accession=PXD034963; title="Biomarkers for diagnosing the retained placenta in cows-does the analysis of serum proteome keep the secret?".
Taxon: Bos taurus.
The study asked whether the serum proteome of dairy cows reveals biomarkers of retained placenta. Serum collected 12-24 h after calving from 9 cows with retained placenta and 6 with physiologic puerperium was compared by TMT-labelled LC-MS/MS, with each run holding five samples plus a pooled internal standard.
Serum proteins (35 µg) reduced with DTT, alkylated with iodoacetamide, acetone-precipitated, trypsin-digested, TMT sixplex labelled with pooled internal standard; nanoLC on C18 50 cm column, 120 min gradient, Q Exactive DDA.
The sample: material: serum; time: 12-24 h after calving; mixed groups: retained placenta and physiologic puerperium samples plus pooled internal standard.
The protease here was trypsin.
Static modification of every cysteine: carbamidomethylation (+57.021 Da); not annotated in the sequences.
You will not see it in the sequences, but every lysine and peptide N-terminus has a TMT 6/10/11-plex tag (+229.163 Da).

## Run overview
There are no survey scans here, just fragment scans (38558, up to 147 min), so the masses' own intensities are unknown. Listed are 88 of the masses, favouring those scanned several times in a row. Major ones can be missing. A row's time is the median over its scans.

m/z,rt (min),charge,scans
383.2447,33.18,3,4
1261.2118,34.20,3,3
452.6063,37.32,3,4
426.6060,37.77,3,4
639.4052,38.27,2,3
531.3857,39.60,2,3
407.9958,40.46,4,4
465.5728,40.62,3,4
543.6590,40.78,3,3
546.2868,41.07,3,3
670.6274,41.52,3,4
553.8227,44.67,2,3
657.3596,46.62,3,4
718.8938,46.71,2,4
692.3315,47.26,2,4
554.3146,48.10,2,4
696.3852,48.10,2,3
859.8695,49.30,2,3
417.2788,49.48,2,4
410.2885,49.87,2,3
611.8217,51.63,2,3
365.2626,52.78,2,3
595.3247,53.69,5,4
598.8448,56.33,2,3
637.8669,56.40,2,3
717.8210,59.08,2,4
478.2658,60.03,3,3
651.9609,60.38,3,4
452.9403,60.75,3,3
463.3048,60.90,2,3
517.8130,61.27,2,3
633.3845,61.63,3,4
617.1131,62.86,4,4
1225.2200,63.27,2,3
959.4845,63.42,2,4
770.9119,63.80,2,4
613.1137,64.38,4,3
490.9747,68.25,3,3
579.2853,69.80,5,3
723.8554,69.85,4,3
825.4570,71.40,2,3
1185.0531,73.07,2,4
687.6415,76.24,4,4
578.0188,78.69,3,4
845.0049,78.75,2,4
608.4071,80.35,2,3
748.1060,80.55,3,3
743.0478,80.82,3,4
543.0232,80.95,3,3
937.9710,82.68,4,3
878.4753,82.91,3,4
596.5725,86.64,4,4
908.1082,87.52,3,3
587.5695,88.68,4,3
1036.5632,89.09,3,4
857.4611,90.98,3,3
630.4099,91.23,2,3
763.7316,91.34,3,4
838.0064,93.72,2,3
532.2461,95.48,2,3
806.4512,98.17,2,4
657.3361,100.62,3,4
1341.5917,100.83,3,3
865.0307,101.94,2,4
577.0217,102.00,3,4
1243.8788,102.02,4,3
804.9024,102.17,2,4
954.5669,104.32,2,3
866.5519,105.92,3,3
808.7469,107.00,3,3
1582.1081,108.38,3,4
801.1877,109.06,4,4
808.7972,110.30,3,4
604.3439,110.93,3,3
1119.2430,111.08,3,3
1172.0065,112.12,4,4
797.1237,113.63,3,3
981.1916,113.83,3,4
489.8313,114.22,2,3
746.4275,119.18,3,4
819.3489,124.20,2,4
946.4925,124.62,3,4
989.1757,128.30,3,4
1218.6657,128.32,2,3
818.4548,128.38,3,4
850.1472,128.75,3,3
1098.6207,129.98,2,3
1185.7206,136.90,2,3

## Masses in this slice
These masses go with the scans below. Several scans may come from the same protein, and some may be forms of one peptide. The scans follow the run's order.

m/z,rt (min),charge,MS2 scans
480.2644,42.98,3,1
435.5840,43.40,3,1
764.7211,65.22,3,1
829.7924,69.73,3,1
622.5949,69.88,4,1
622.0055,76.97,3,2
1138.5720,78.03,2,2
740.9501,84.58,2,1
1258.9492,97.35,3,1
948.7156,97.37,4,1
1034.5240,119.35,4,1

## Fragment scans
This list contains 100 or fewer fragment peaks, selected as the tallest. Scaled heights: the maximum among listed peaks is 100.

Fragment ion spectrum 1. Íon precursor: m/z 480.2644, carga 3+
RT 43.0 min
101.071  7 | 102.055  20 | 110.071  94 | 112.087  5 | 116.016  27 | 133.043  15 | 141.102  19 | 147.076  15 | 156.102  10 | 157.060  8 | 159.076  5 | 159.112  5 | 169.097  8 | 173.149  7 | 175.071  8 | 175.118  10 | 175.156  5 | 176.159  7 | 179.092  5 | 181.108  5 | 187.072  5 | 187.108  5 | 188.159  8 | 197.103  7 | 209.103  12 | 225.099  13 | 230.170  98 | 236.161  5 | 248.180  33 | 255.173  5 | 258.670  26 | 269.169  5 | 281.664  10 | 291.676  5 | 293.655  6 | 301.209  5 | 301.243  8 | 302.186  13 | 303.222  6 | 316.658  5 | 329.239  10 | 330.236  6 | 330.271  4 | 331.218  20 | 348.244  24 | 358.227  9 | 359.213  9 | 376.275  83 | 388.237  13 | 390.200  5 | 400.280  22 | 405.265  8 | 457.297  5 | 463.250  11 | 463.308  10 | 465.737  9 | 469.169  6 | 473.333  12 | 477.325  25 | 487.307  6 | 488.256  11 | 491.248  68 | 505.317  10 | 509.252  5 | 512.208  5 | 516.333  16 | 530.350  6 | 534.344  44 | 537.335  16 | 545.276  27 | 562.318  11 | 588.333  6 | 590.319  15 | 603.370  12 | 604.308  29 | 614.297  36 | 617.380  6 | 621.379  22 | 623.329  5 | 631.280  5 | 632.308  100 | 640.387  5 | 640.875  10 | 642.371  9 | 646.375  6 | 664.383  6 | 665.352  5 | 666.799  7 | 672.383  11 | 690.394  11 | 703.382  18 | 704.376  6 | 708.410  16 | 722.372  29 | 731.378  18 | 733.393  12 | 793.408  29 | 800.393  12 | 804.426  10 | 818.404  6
Peak assignments: 376.275 y_1, 477.325 y_2, 534.344 y_3, 621.379 y_4, 708.410 y_5, 359.213 b_1, 488.256 b_2, 545.276 b_3, 632.308 b_4, 731.378 b_5, 818.404 b_6, 516.333 y_3-H2O, 258.670 y_3-H2O++, 603.370 y_4-H2O, 302.186 y_4-H2O++, 690.394 y_5-H2O, 614.297 b_4-H2O, 800.393 b_6-H2O, 331.218 a_1, 703.382 a_5, 102.055 Imm-E, 230.170 whole tag
Peptide: EEGSVSSGTK
Confidence: 99%
From: Fibrinogen alpha chain (FGA, P02672)
Apparently also in the isolation window: TCVADESHAGCEK (4+), giving 491.248 b_2, 505.317 y_2, 590.319 b_3, 665.352 y_3, 722.372 y_4, 793.408 y_5

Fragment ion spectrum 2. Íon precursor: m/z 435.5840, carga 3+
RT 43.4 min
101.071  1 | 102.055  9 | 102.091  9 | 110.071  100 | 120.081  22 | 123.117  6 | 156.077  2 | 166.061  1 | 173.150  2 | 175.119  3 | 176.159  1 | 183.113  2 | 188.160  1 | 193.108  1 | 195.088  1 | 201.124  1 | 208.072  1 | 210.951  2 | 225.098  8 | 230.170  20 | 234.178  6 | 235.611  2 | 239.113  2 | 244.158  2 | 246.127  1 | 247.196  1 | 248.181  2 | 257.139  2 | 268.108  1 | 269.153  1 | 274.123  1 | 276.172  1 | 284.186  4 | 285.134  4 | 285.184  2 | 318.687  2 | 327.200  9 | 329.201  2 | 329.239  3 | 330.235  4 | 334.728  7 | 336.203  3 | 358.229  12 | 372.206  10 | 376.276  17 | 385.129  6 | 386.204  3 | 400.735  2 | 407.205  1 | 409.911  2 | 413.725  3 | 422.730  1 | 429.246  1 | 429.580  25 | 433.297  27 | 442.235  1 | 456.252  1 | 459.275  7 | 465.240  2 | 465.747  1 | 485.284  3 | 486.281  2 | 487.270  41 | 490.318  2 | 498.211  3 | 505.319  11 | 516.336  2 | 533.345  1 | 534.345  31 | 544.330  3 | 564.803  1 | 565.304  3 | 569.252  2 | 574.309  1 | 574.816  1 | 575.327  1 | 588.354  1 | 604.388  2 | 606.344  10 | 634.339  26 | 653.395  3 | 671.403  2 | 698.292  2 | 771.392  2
Peak assignments: 376.276 y_1, 433.297 y_2, 534.345 y_3, 671.403 y_4, 336.203 y_4++, 358.229 b_1, 487.270 b_2, 634.339 b_3, 771.392 b_4, 386.204 b_4++, 465.240 b_6++, 516.336 y_3-H2O, 653.395 y_4-H2O, 327.200 y_4-H2O++, 400.735 y_5-H2O++, 465.747 y_6-NH3++, 330.235 a_1, 459.275 a_2, 606.344 a_3, 429.580 prec-H2O+++, 239.113 int. HT, 257.139 int. FH-CO, 285.134 int. FH, 101.071 Imm-Q, 102.055 Imm-E, 110.071 Imm-H, 120.081 Imm-F, 230.170 whole tag
Peptide: QEFHTGK
Confidence: 99%
From: Fibrinogen alpha chain (FGA, P02672)

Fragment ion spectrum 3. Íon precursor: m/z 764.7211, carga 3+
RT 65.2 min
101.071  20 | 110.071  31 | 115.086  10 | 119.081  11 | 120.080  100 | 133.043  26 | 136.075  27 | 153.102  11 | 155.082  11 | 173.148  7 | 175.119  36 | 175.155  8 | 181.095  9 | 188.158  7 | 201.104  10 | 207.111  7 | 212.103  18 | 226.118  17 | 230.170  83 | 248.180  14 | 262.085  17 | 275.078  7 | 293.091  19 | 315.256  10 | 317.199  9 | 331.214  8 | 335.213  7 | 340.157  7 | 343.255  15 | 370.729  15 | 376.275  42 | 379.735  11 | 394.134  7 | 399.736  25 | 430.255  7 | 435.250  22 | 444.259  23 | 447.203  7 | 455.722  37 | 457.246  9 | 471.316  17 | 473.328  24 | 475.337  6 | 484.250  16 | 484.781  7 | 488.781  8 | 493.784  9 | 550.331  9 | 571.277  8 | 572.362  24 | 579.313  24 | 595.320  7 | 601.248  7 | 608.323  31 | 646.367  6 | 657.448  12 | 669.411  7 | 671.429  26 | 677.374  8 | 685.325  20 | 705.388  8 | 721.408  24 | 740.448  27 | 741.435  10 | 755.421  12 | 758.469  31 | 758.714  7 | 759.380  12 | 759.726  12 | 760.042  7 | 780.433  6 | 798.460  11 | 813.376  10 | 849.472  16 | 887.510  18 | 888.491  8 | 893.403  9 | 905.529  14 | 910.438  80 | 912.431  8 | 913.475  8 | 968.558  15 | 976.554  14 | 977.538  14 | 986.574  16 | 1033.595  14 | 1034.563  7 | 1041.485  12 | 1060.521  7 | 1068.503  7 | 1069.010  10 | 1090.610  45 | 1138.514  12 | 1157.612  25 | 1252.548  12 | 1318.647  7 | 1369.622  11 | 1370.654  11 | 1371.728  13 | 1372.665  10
Peak assignments: 175.119 y_1, 343.255 b_1, 471.316 b_2, 572.362 b_3, 671.429 b_4, 758.469 b_5, 905.529 b_6, 976.554 b_7, 1033.595 b_8, 1090.610 b_9, 1041.485 y_9-CH4SO, 1369.622 y_13-H2O, 740.448 b_5-H2O, 741.435 b_5-NH3, 887.510 b_6-H2O, 888.491 b_6-NH3, 315.256 a_1, 758.714 prec-H2O+++, 212.103 int. GGP, 101.071 Imm-Q, 120.080 Imm-F, 230.170 whole tag
Peptide: IQTVSFAGGPM[+15.9949]PQNSPMER
Confidence: 50%
Runners-up: IQTVSFAGGPMPQNSPM[+15.9949]ER (confidence 40%)
Positional isomers that this scan does not fully resolve.
From: Primary amine oxidase, liver isozyme (Q29437)

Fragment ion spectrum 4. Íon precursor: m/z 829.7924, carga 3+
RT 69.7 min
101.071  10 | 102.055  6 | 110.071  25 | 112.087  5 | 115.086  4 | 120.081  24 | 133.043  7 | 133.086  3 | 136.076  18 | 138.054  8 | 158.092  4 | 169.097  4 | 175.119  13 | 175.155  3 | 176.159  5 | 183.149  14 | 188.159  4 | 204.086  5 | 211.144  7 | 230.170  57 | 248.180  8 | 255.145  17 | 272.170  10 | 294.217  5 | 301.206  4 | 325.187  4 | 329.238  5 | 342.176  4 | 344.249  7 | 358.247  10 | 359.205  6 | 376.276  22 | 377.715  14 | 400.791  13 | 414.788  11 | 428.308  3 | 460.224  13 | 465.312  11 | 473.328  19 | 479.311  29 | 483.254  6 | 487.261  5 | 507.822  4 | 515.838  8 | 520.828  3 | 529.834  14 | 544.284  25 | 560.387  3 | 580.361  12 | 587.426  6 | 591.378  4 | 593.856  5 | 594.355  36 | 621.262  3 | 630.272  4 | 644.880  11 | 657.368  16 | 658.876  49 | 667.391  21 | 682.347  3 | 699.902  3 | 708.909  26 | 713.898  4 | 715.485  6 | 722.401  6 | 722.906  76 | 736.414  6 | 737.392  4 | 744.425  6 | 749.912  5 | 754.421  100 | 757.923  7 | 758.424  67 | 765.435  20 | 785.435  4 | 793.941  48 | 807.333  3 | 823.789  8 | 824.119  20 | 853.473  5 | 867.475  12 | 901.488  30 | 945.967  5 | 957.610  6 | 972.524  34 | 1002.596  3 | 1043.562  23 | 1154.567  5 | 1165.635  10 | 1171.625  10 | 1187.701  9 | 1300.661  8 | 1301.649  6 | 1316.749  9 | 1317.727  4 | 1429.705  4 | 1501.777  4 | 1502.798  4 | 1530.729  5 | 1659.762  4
Peak assignments: 175.119 y_1, 272.170 y_2, 359.205 y_3, 487.261 y_5, 544.284 y_6, 657.368 y_7, 754.421 y_8, 377.715 y_8++, 901.488 y_9, 972.524 y_10, 1043.562 y_11, 1171.625 y_12, 1300.661 y_13, 1429.705 y_14, 587.426 b_1, 294.217 b_1++, 715.485 b_2, 358.247 b_2++, 414.788 b_3++, 957.610 b_4, 479.311 b_4++, 529.834 b_5++, 1187.701 b_6, 594.355 b_6++, 1316.749 b_7, 658.876 b_7++, 722.906 b_8++, 758.424 b_9++, 793.941 b_10++, 867.475 b_11++, 158.092 y_1-NH3, 255.145 y_2-NH3, 342.176 y_3-NH3, 736.414 y_8-H2O, 737.392 y_8-NH3, 520.828 b_5-H2O++, 713.898 b_8-H2O++, 749.912 b_9-NH3++, 785.435 b_10-NH3++, 823.789 prec-H2O+++, 824.119 prec-NH3+++, 183.149 int. PL-CO, 211.144 int. PL, 325.187 int. PLGG, 483.254 int. PLGGAS, 101.071 Imm-Q, 102.055 Imm-E, 112.087 Imm-R-NH3, 120.081 Imm-F, 230.170 whole tag
Peptide: KQLETEEQAAFPLGGASPR
Confidence: 99%
From: Primary amine oxidase, liver isozyme (Q29437) (or a close relative)

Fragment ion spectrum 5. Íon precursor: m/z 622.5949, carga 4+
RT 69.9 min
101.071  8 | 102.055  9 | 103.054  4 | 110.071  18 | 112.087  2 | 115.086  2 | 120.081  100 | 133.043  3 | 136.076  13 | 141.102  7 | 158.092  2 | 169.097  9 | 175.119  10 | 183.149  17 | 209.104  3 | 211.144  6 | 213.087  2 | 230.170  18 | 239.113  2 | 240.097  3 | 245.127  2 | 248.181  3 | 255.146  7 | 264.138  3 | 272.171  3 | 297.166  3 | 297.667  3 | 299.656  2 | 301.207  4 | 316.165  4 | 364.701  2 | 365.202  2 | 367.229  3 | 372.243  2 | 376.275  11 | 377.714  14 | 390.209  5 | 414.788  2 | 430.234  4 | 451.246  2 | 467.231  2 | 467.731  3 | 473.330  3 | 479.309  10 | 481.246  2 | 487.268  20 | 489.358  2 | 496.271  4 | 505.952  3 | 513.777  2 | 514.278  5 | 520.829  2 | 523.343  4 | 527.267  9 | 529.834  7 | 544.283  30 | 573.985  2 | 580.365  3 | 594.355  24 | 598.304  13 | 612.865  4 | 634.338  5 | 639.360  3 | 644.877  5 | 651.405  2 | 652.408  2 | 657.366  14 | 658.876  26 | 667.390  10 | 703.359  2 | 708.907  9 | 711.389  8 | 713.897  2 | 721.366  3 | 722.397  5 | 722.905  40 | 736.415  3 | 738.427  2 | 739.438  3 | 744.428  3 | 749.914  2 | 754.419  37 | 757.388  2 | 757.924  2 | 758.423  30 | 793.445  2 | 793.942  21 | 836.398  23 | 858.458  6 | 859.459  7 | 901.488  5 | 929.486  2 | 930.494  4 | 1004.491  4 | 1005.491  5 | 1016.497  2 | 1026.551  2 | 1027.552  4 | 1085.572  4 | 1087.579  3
Same neutral mass as scan 4, at another charge and at about the same time. The peaks in common include that scan's b_10++, y_1, y_2, y_6, y_7, y_8, y_8++ and y_9.
Peak assignments: 175.119 y_1, 272.171 y_2, 544.283 y_6, 657.366 y_7, 754.419 y_8, 377.714 y_8++, 901.488 y_9, 451.246 y_9++, 414.788 b_3++, 479.309 b_4++, 529.834 b_5++, 594.355 b_6++, 658.876 b_7++, 722.905 b_8++, 758.423 b_9++, 793.942 b_10++, 158.092 y_1-NH3, 255.146 y_2-NH3, 639.360 y_7-H2O, 736.415 y_8-H2O, 520.829 b_5-H2O++, 713.897 b_8-H2O++, 749.914 b_9-NH3++, 183.149 int. PL-CO, 211.144 int. PL, 245.127 int. FP, 316.165 int. AFP, 101.071 Imm-Q, 102.055 Imm-E, 112.087 Imm-R-NH3, 120.081 Imm-F, 230.170 whole tag
Peptide: KQLETEEQAAFPLGGASPR
Confidence: 99%
From: Primary amine oxidase, liver isozyme (Q29437) (or a close relative)
Apparently also in the isolation window: AADFSDPAFLAHTNR (3+), giving 372.243 b_2, 390.209 y_3, 487.268 b_3, 527.267 y_4, 598.304 y_5, 634.338 b_4, 711.389 y_6, 721.366 b_5, 836.398 b_6, 858.458 y_7, 1004.491 b_8, 1026.551 y_9

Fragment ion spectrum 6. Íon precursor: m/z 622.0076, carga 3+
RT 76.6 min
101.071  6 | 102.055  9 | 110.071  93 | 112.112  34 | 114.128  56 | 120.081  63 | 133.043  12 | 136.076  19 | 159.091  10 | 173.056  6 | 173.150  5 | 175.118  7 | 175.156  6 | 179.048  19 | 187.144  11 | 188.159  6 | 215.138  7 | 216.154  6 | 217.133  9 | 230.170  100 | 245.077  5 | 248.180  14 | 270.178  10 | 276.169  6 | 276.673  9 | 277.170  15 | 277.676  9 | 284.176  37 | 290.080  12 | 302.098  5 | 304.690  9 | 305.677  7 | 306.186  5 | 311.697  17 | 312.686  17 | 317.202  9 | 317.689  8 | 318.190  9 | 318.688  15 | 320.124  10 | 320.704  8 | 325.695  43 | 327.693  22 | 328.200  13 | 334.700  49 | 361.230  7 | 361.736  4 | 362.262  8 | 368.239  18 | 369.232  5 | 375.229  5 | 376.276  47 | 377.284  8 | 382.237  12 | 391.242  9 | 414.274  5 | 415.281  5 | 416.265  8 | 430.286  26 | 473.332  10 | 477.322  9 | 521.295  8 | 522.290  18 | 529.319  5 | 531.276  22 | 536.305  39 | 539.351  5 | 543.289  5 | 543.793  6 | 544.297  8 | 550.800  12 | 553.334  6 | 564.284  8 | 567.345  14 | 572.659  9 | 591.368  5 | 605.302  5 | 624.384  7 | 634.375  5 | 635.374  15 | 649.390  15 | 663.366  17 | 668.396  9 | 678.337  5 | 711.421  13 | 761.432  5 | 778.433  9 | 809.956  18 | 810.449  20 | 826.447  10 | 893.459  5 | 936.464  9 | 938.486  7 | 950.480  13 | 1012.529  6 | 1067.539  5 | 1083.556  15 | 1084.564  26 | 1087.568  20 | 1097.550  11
Peak assignments: 376.276 y_1, 536.305 y_2, 649.390 y_3, 778.433 y_4, 893.459 y_5, 950.480 y_6, 1097.550 y_7, 317.202 b_1, 430.286 b_2, 567.345 b_3, 284.176 b_3++, 668.396 b_4, 334.700 b_4++, 543.793 b_8++, 325.695 b_4-H2O++, 375.229 b_5-H2O++, 539.351 a_3, 302.098 int. GDE, 320.124 int. FGD, 102.055 Imm-E, 110.071 Imm-H, 120.081 Imm-F, 133.043 Imm-C(cam), 230.170 whole tag
Peptide: SLHTVFGDELCK
Confidence: 75%

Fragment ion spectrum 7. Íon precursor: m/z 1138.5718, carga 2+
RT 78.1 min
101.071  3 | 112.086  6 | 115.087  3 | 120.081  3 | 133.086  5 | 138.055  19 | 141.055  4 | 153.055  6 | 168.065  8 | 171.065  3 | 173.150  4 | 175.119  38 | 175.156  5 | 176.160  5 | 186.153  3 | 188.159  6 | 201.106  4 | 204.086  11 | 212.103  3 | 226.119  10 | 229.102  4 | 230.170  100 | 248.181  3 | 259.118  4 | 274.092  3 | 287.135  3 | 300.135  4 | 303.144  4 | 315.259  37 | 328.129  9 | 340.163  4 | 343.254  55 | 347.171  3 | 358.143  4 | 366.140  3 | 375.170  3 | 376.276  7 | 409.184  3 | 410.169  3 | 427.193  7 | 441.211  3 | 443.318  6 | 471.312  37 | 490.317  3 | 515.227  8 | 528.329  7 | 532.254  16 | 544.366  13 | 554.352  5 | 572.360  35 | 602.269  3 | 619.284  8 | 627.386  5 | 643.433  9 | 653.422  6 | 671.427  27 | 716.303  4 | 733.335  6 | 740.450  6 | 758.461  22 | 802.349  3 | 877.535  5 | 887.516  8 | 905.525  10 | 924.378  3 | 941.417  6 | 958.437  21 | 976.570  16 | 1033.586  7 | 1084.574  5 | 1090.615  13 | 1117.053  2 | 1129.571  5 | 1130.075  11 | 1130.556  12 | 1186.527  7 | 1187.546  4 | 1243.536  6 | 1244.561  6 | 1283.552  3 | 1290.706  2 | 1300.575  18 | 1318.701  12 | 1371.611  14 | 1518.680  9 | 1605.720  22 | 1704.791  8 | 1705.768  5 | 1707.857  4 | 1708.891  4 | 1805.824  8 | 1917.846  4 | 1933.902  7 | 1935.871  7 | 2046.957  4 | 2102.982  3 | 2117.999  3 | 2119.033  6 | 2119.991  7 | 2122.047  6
Peak assignments: 175.119 y_1, 532.254 y_4, 619.284 y_5, 733.335 y_6, 958.437 y_8, 1186.527 y_10, 1300.575 y_12, 1371.611 y_13, 1518.680 y_14, 1605.720 y_15, 1704.791 y_16, 1805.824 y_17, 1933.902 y_18, 343.254 b_1, 471.312 b_2, 572.360 b_3, 671.427 b_4, 758.461 b_5, 905.525 b_6, 976.570 b_7, 1033.586 b_8, 1090.615 b_9, 1318.701 b_11, 287.135 y_2-NH3, 515.227 y_4-NH3, 716.303 y_6-NH3, 941.417 y_8-NH3, 1283.552 y_12-NH3, 554.352 b_3-H2O, 653.422 b_4-H2O, 740.450 b_5-H2O, 887.516 b_6-H2O, 315.259 a_1, 443.318 a_2, 544.366 a_3, 643.433 a_4, 877.535 a_6, 1290.706 a_11, 1129.571 prec-H2O++, 201.106 int. PM-CO, 212.103 int. GGP, 226.119 int. PQ, 229.102 int. PM, 340.163 int. PQN, 358.143 int. PME, 427.193 int. PQNS, 101.071 Imm-Q, 112.086 Imm-R-NH3, 120.081 Imm-F, 230.170 whole tag, 1130.075 prec-H2O++ isotope
Peptide: IQTVSFAGGPMPQNSPMER
Confidence: 99%
From: Primary amine oxidase, liver isozyme (Q29437)

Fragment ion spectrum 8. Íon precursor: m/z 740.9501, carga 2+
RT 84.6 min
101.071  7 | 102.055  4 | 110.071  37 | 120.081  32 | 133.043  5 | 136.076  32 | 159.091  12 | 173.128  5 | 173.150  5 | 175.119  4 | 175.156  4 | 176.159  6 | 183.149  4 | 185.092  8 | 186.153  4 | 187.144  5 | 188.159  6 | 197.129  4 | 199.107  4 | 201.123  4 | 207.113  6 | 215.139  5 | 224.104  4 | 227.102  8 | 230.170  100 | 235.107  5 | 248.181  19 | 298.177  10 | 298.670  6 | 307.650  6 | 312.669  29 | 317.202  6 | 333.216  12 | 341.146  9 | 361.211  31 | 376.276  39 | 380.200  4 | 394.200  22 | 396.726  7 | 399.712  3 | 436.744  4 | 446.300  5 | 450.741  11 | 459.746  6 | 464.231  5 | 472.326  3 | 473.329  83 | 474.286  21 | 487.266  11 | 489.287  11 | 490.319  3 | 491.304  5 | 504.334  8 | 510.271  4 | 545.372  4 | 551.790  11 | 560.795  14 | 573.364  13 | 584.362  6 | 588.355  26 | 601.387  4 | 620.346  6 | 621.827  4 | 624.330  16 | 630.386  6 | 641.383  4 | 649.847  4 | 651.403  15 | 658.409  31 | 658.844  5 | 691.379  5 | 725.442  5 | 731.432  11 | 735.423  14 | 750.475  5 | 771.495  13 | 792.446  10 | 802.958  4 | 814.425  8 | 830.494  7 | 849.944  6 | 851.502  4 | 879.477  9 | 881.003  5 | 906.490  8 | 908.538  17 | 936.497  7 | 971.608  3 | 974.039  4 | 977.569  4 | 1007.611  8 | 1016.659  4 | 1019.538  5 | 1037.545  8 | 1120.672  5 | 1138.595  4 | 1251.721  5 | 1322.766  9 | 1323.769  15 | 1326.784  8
Peak assignments: 376.276 y_1, 504.334 y_2, 651.403 y_3, 750.475 y_4, 908.538 y_6, 1007.611 y_7, 361.211 b_1, 573.364 b_3, 630.386 b_4, 731.432 b_5, 830.494 b_6, 977.569 b_7, 333.216 a_1, 446.300 a_2, 545.372 a_3, 101.071 Imm-Q, 120.081 Imm-F, 230.170 whole tag
Peptide: MLVGTVFQK
Confidence: 99%
From: Paraoxonase (PON1, Q2KIW1)

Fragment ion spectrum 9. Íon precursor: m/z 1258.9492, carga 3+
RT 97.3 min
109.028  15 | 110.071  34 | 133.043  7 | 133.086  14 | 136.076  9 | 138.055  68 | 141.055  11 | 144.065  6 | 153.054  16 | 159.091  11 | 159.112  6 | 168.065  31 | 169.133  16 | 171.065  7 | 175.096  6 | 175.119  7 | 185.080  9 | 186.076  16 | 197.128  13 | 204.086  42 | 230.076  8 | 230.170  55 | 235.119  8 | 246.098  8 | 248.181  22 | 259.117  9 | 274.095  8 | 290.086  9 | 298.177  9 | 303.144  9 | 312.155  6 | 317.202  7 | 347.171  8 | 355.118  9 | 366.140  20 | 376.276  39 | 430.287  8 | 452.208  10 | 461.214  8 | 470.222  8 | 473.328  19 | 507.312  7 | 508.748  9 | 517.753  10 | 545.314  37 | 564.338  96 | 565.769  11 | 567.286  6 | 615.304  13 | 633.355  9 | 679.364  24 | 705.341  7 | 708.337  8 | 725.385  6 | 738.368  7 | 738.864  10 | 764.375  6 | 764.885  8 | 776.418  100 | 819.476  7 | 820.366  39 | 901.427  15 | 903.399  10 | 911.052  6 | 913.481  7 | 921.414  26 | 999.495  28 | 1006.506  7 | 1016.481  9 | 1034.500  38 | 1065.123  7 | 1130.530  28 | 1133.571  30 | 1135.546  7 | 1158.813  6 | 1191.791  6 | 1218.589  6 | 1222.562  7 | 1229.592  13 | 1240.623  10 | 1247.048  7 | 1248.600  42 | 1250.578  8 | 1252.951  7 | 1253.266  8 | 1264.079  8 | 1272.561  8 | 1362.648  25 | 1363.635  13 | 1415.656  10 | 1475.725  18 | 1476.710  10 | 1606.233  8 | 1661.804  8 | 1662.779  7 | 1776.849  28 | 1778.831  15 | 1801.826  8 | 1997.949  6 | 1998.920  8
Peak assignments: 376.276 y_1, 507.312 y_2, 564.338 y_3, 679.364 y_4, 776.418 y_5, 913.481 y_6, 1130.530 y_8, 565.769 y_8++, 1229.592 y_9, 615.304 y_9++, 1415.656 y_10, 708.337 y_10++, 764.885 y_11++, 1801.826 y_14, 901.427 y_14++, 1997.949 y_16, 999.495 y_16++, 317.202 b_1, 430.287 b_2, 545.314 b_3, 705.341 b_4, 820.366 b_5, 921.414 b_6, 1034.500 b_7, 1133.571 b_8, 1248.600 b_9, 1362.648 b_10, 1475.725 b_11, 1661.804 b_13, 1776.849 b_14, 1606.233 y_27-H2O++, 903.399 b_6-H2O, 1016.481 b_7-H2O, 1006.506 a_7, 1252.951 prec-NH3+++, 169.133 int. PV-CO, 197.128 int. PV, 230.076 int. DN, 235.119 int. HP, 298.177 int. PVT, 312.155 int. VDP, 355.118 int. GCH, 470.222 int. PVTGD, 110.071 Imm-H, 133.043 Imm-C(cam), 159.091 Imm-W, 230.170 whole tag
Peptide: SLDCDTLVDNISVDPVTGDLWVGCHPN[+0.9840]GMK with an M+1 precursor
Confidence: 90%
From: Paraoxonase (PON1, Q2KIW1)

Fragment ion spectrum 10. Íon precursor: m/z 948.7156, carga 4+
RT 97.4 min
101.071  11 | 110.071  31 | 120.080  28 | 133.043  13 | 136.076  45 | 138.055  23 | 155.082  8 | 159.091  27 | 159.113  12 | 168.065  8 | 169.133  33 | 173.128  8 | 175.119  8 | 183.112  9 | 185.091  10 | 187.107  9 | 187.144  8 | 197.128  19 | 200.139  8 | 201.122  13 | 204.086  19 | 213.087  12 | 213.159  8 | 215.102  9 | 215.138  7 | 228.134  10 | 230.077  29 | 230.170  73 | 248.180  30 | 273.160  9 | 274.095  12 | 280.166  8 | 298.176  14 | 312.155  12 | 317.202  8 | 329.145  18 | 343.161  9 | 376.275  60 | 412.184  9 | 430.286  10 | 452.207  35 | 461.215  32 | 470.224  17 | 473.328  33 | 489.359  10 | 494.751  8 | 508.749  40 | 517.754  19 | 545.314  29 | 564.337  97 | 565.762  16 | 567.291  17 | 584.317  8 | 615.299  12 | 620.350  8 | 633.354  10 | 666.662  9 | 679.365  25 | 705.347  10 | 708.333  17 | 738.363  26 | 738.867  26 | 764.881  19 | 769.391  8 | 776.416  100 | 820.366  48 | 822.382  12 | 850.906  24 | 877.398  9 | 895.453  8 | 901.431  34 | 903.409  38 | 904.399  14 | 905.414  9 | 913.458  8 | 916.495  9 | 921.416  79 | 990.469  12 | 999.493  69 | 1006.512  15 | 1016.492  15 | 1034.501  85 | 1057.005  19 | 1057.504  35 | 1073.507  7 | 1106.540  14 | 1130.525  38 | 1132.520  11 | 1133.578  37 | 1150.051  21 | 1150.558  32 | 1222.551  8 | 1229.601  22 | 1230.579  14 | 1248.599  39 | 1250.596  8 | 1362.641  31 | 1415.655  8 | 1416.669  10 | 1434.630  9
Peak assignments: 376.275 y_1, 564.337 y_3, 317.202 b_1, 430.286 b_2, 545.314 b_3, 705.347 b_4, 820.366 b_5, 921.416 b_6, 1034.501 b_7, 1133.578 b_8, 1248.599 b_9, 1362.641 b_10, 903.409 b_6-H2O, 1016.492 b_7-H2O, 1230.579 b_9-H2O, 1006.512 a_7, 280.166 int. PVT-H2O, 298.176 int. PVT, 312.155 int. VDP, 329.145 int. VDN, 343.161 int. DNI, 470.224 int. PVTGD, 110.071 Imm-H, 133.043 Imm-C(cam), 159.091 Imm-W, 230.170 whole tag
Peptide: SLDCDTLVDNISVDPVTGDLWVGCH[+15.9949]PNGMK with an M+3 precursor
Confidence: 35%
Runners-up: SLDCDTLVDNISVDPVTGDLW[+15.9949]VGCHPNGMK with an M+3 precursor (confidence 20%); SLDCDTLVDNISVDPVTGDLWVGCHP[+15.9949]NGMK with an M+3 precursor (confidence 15%); SLDCDTLVDNISVDP[+15.9949]VTGDLWVGCHPNGMK with an M+3 precursor (confidence 15%)
Positional isomers that this scan does not fully resolve.
From: Paraoxonase (PON1, Q2KIW1)

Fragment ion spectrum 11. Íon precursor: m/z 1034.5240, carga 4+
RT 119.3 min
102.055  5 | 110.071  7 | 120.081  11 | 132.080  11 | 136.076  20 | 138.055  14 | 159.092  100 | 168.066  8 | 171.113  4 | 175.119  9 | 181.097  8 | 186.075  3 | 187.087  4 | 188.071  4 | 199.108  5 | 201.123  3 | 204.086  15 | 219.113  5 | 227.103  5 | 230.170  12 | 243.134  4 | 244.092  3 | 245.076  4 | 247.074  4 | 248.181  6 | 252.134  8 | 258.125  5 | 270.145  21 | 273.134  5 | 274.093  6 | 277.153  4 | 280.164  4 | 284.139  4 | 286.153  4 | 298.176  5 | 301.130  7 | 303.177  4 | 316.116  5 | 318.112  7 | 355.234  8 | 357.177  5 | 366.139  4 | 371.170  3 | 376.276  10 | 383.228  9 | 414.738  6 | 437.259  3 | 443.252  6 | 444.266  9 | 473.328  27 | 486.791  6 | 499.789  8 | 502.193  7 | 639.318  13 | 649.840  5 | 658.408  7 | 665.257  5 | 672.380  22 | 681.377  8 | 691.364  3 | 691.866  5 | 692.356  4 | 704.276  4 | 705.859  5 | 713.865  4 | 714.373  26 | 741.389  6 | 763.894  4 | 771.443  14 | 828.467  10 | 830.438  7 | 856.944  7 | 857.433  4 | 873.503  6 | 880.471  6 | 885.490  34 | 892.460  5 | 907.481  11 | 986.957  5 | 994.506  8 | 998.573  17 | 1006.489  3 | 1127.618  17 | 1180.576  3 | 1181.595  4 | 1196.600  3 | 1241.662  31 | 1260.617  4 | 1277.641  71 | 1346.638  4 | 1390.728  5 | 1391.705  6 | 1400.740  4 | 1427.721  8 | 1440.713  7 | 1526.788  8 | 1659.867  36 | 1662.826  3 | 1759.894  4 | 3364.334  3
Peak assignments: 175.119 y_1, 303.177 y_2, 681.377 y_5, 907.481 y_7, 994.506 y_8, 1180.576 y_9, 1277.641 y_10, 639.318 y_10++, 1390.728 y_11, 1659.867 y_14, 830.438 y_14++, 444.266 b_2, 672.380 b_4, 771.443 b_5, 828.467 b_6, 885.490 b_7, 998.573 b_8, 1127.618 b_9, 1241.662 b_10, 1427.721 b_11, 1526.788 b_12, 286.153 y_2-NH3, 1260.617 y_10-NH3, 171.113 int. GL, 181.097 int. PT-H2O, 199.108 int. PT, 219.113 int. AF, 227.103 int. PE, 243.134 int. LE, 244.092 int. EN, 245.076 int. ED, 247.074 int. DM, 252.134 int. PTA-H2O, 258.125 int. WA, 270.145 int. PTA, 273.134 int. NW-CO, 280.164 int. VPT-H2O, 284.139 int. PW, 298.176 int. VPT, 301.130 int. NW, 316.116 int. AED, 318.112 int. DMA, 357.177 int. LEN, 371.170 int. PWS, 383.228 int. PTAI, 502.193 int. WAED, 102.055 Imm-E, 110.071 Imm-H, 120.081 Imm-F, 159.092 Imm-W, 230.170 whole tag
Peptide: VDLDVGGLENWVWAEDMAFVPTAIPWSPEHQIQR
Confidence: 99%
From: Primary amine oxidase, liver isozyme (Q29437)

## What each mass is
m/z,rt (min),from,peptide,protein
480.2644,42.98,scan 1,EEGSVSSGTK,FGA
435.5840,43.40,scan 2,QEFHTGK,FGA
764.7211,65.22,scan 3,IQTVSFAGGPM[+15.9949]PQNSPMER (site uncertain),"Primary amine oxidase, liver isozyme (Q29437)"
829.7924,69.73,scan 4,KQLETEEQAAFPLGGASPR,"Primary amine oxidase, liver isozyme (Q29437) (or a close relative)"
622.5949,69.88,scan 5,KQLETEEQAAFPLGGASPR,"Primary amine oxidase, liver isozyme (Q29437) (or a close relative)"
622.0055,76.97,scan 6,SLHTVFGDELCK (uncertain),-
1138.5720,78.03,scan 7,IQTVSFAGGPMPQNSPMER,"Primary amine oxidase, liver isozyme (Q29437)"
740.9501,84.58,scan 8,MLVGTVFQK,PON1
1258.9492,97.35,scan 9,SLDCDTLVDNISVDPVTGDLWVGCHPN[+0.9840]GMK with an M+1 precursor,PON1
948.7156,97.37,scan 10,SLDCDTLVDNISVDPVTGDLWVGCH[+15.9949]PNGMK with an M+3 precursor (site uncertain),PON1
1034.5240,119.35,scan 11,VDLDVGGLENWVWAEDMAFVPTAIPWSPEHQIQR,"Primary amine oxidase, liver isozyme (Q29437)"

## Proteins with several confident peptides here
- Scans 1 and 2: 2 peptides of Fibrinogen alpha chain (FGA, P02672). These scans cover residues 410-426 of its 615 residues.
- Scans 3, 4, 5, 7 and 11: 3 peptides of Primary amine oxidase, liver isozyme (Q29437). These scans cover residues 527-560, 566-584 and 604-622 of its 762 residues. 1 of the peptides could also come from a close relative.
- Scans 8, 9 and 10: 2 peptides of Paraoxonase (PON1, Q2KIW1). These scans cover residues 261-290 and 341-349 of its 355 residues.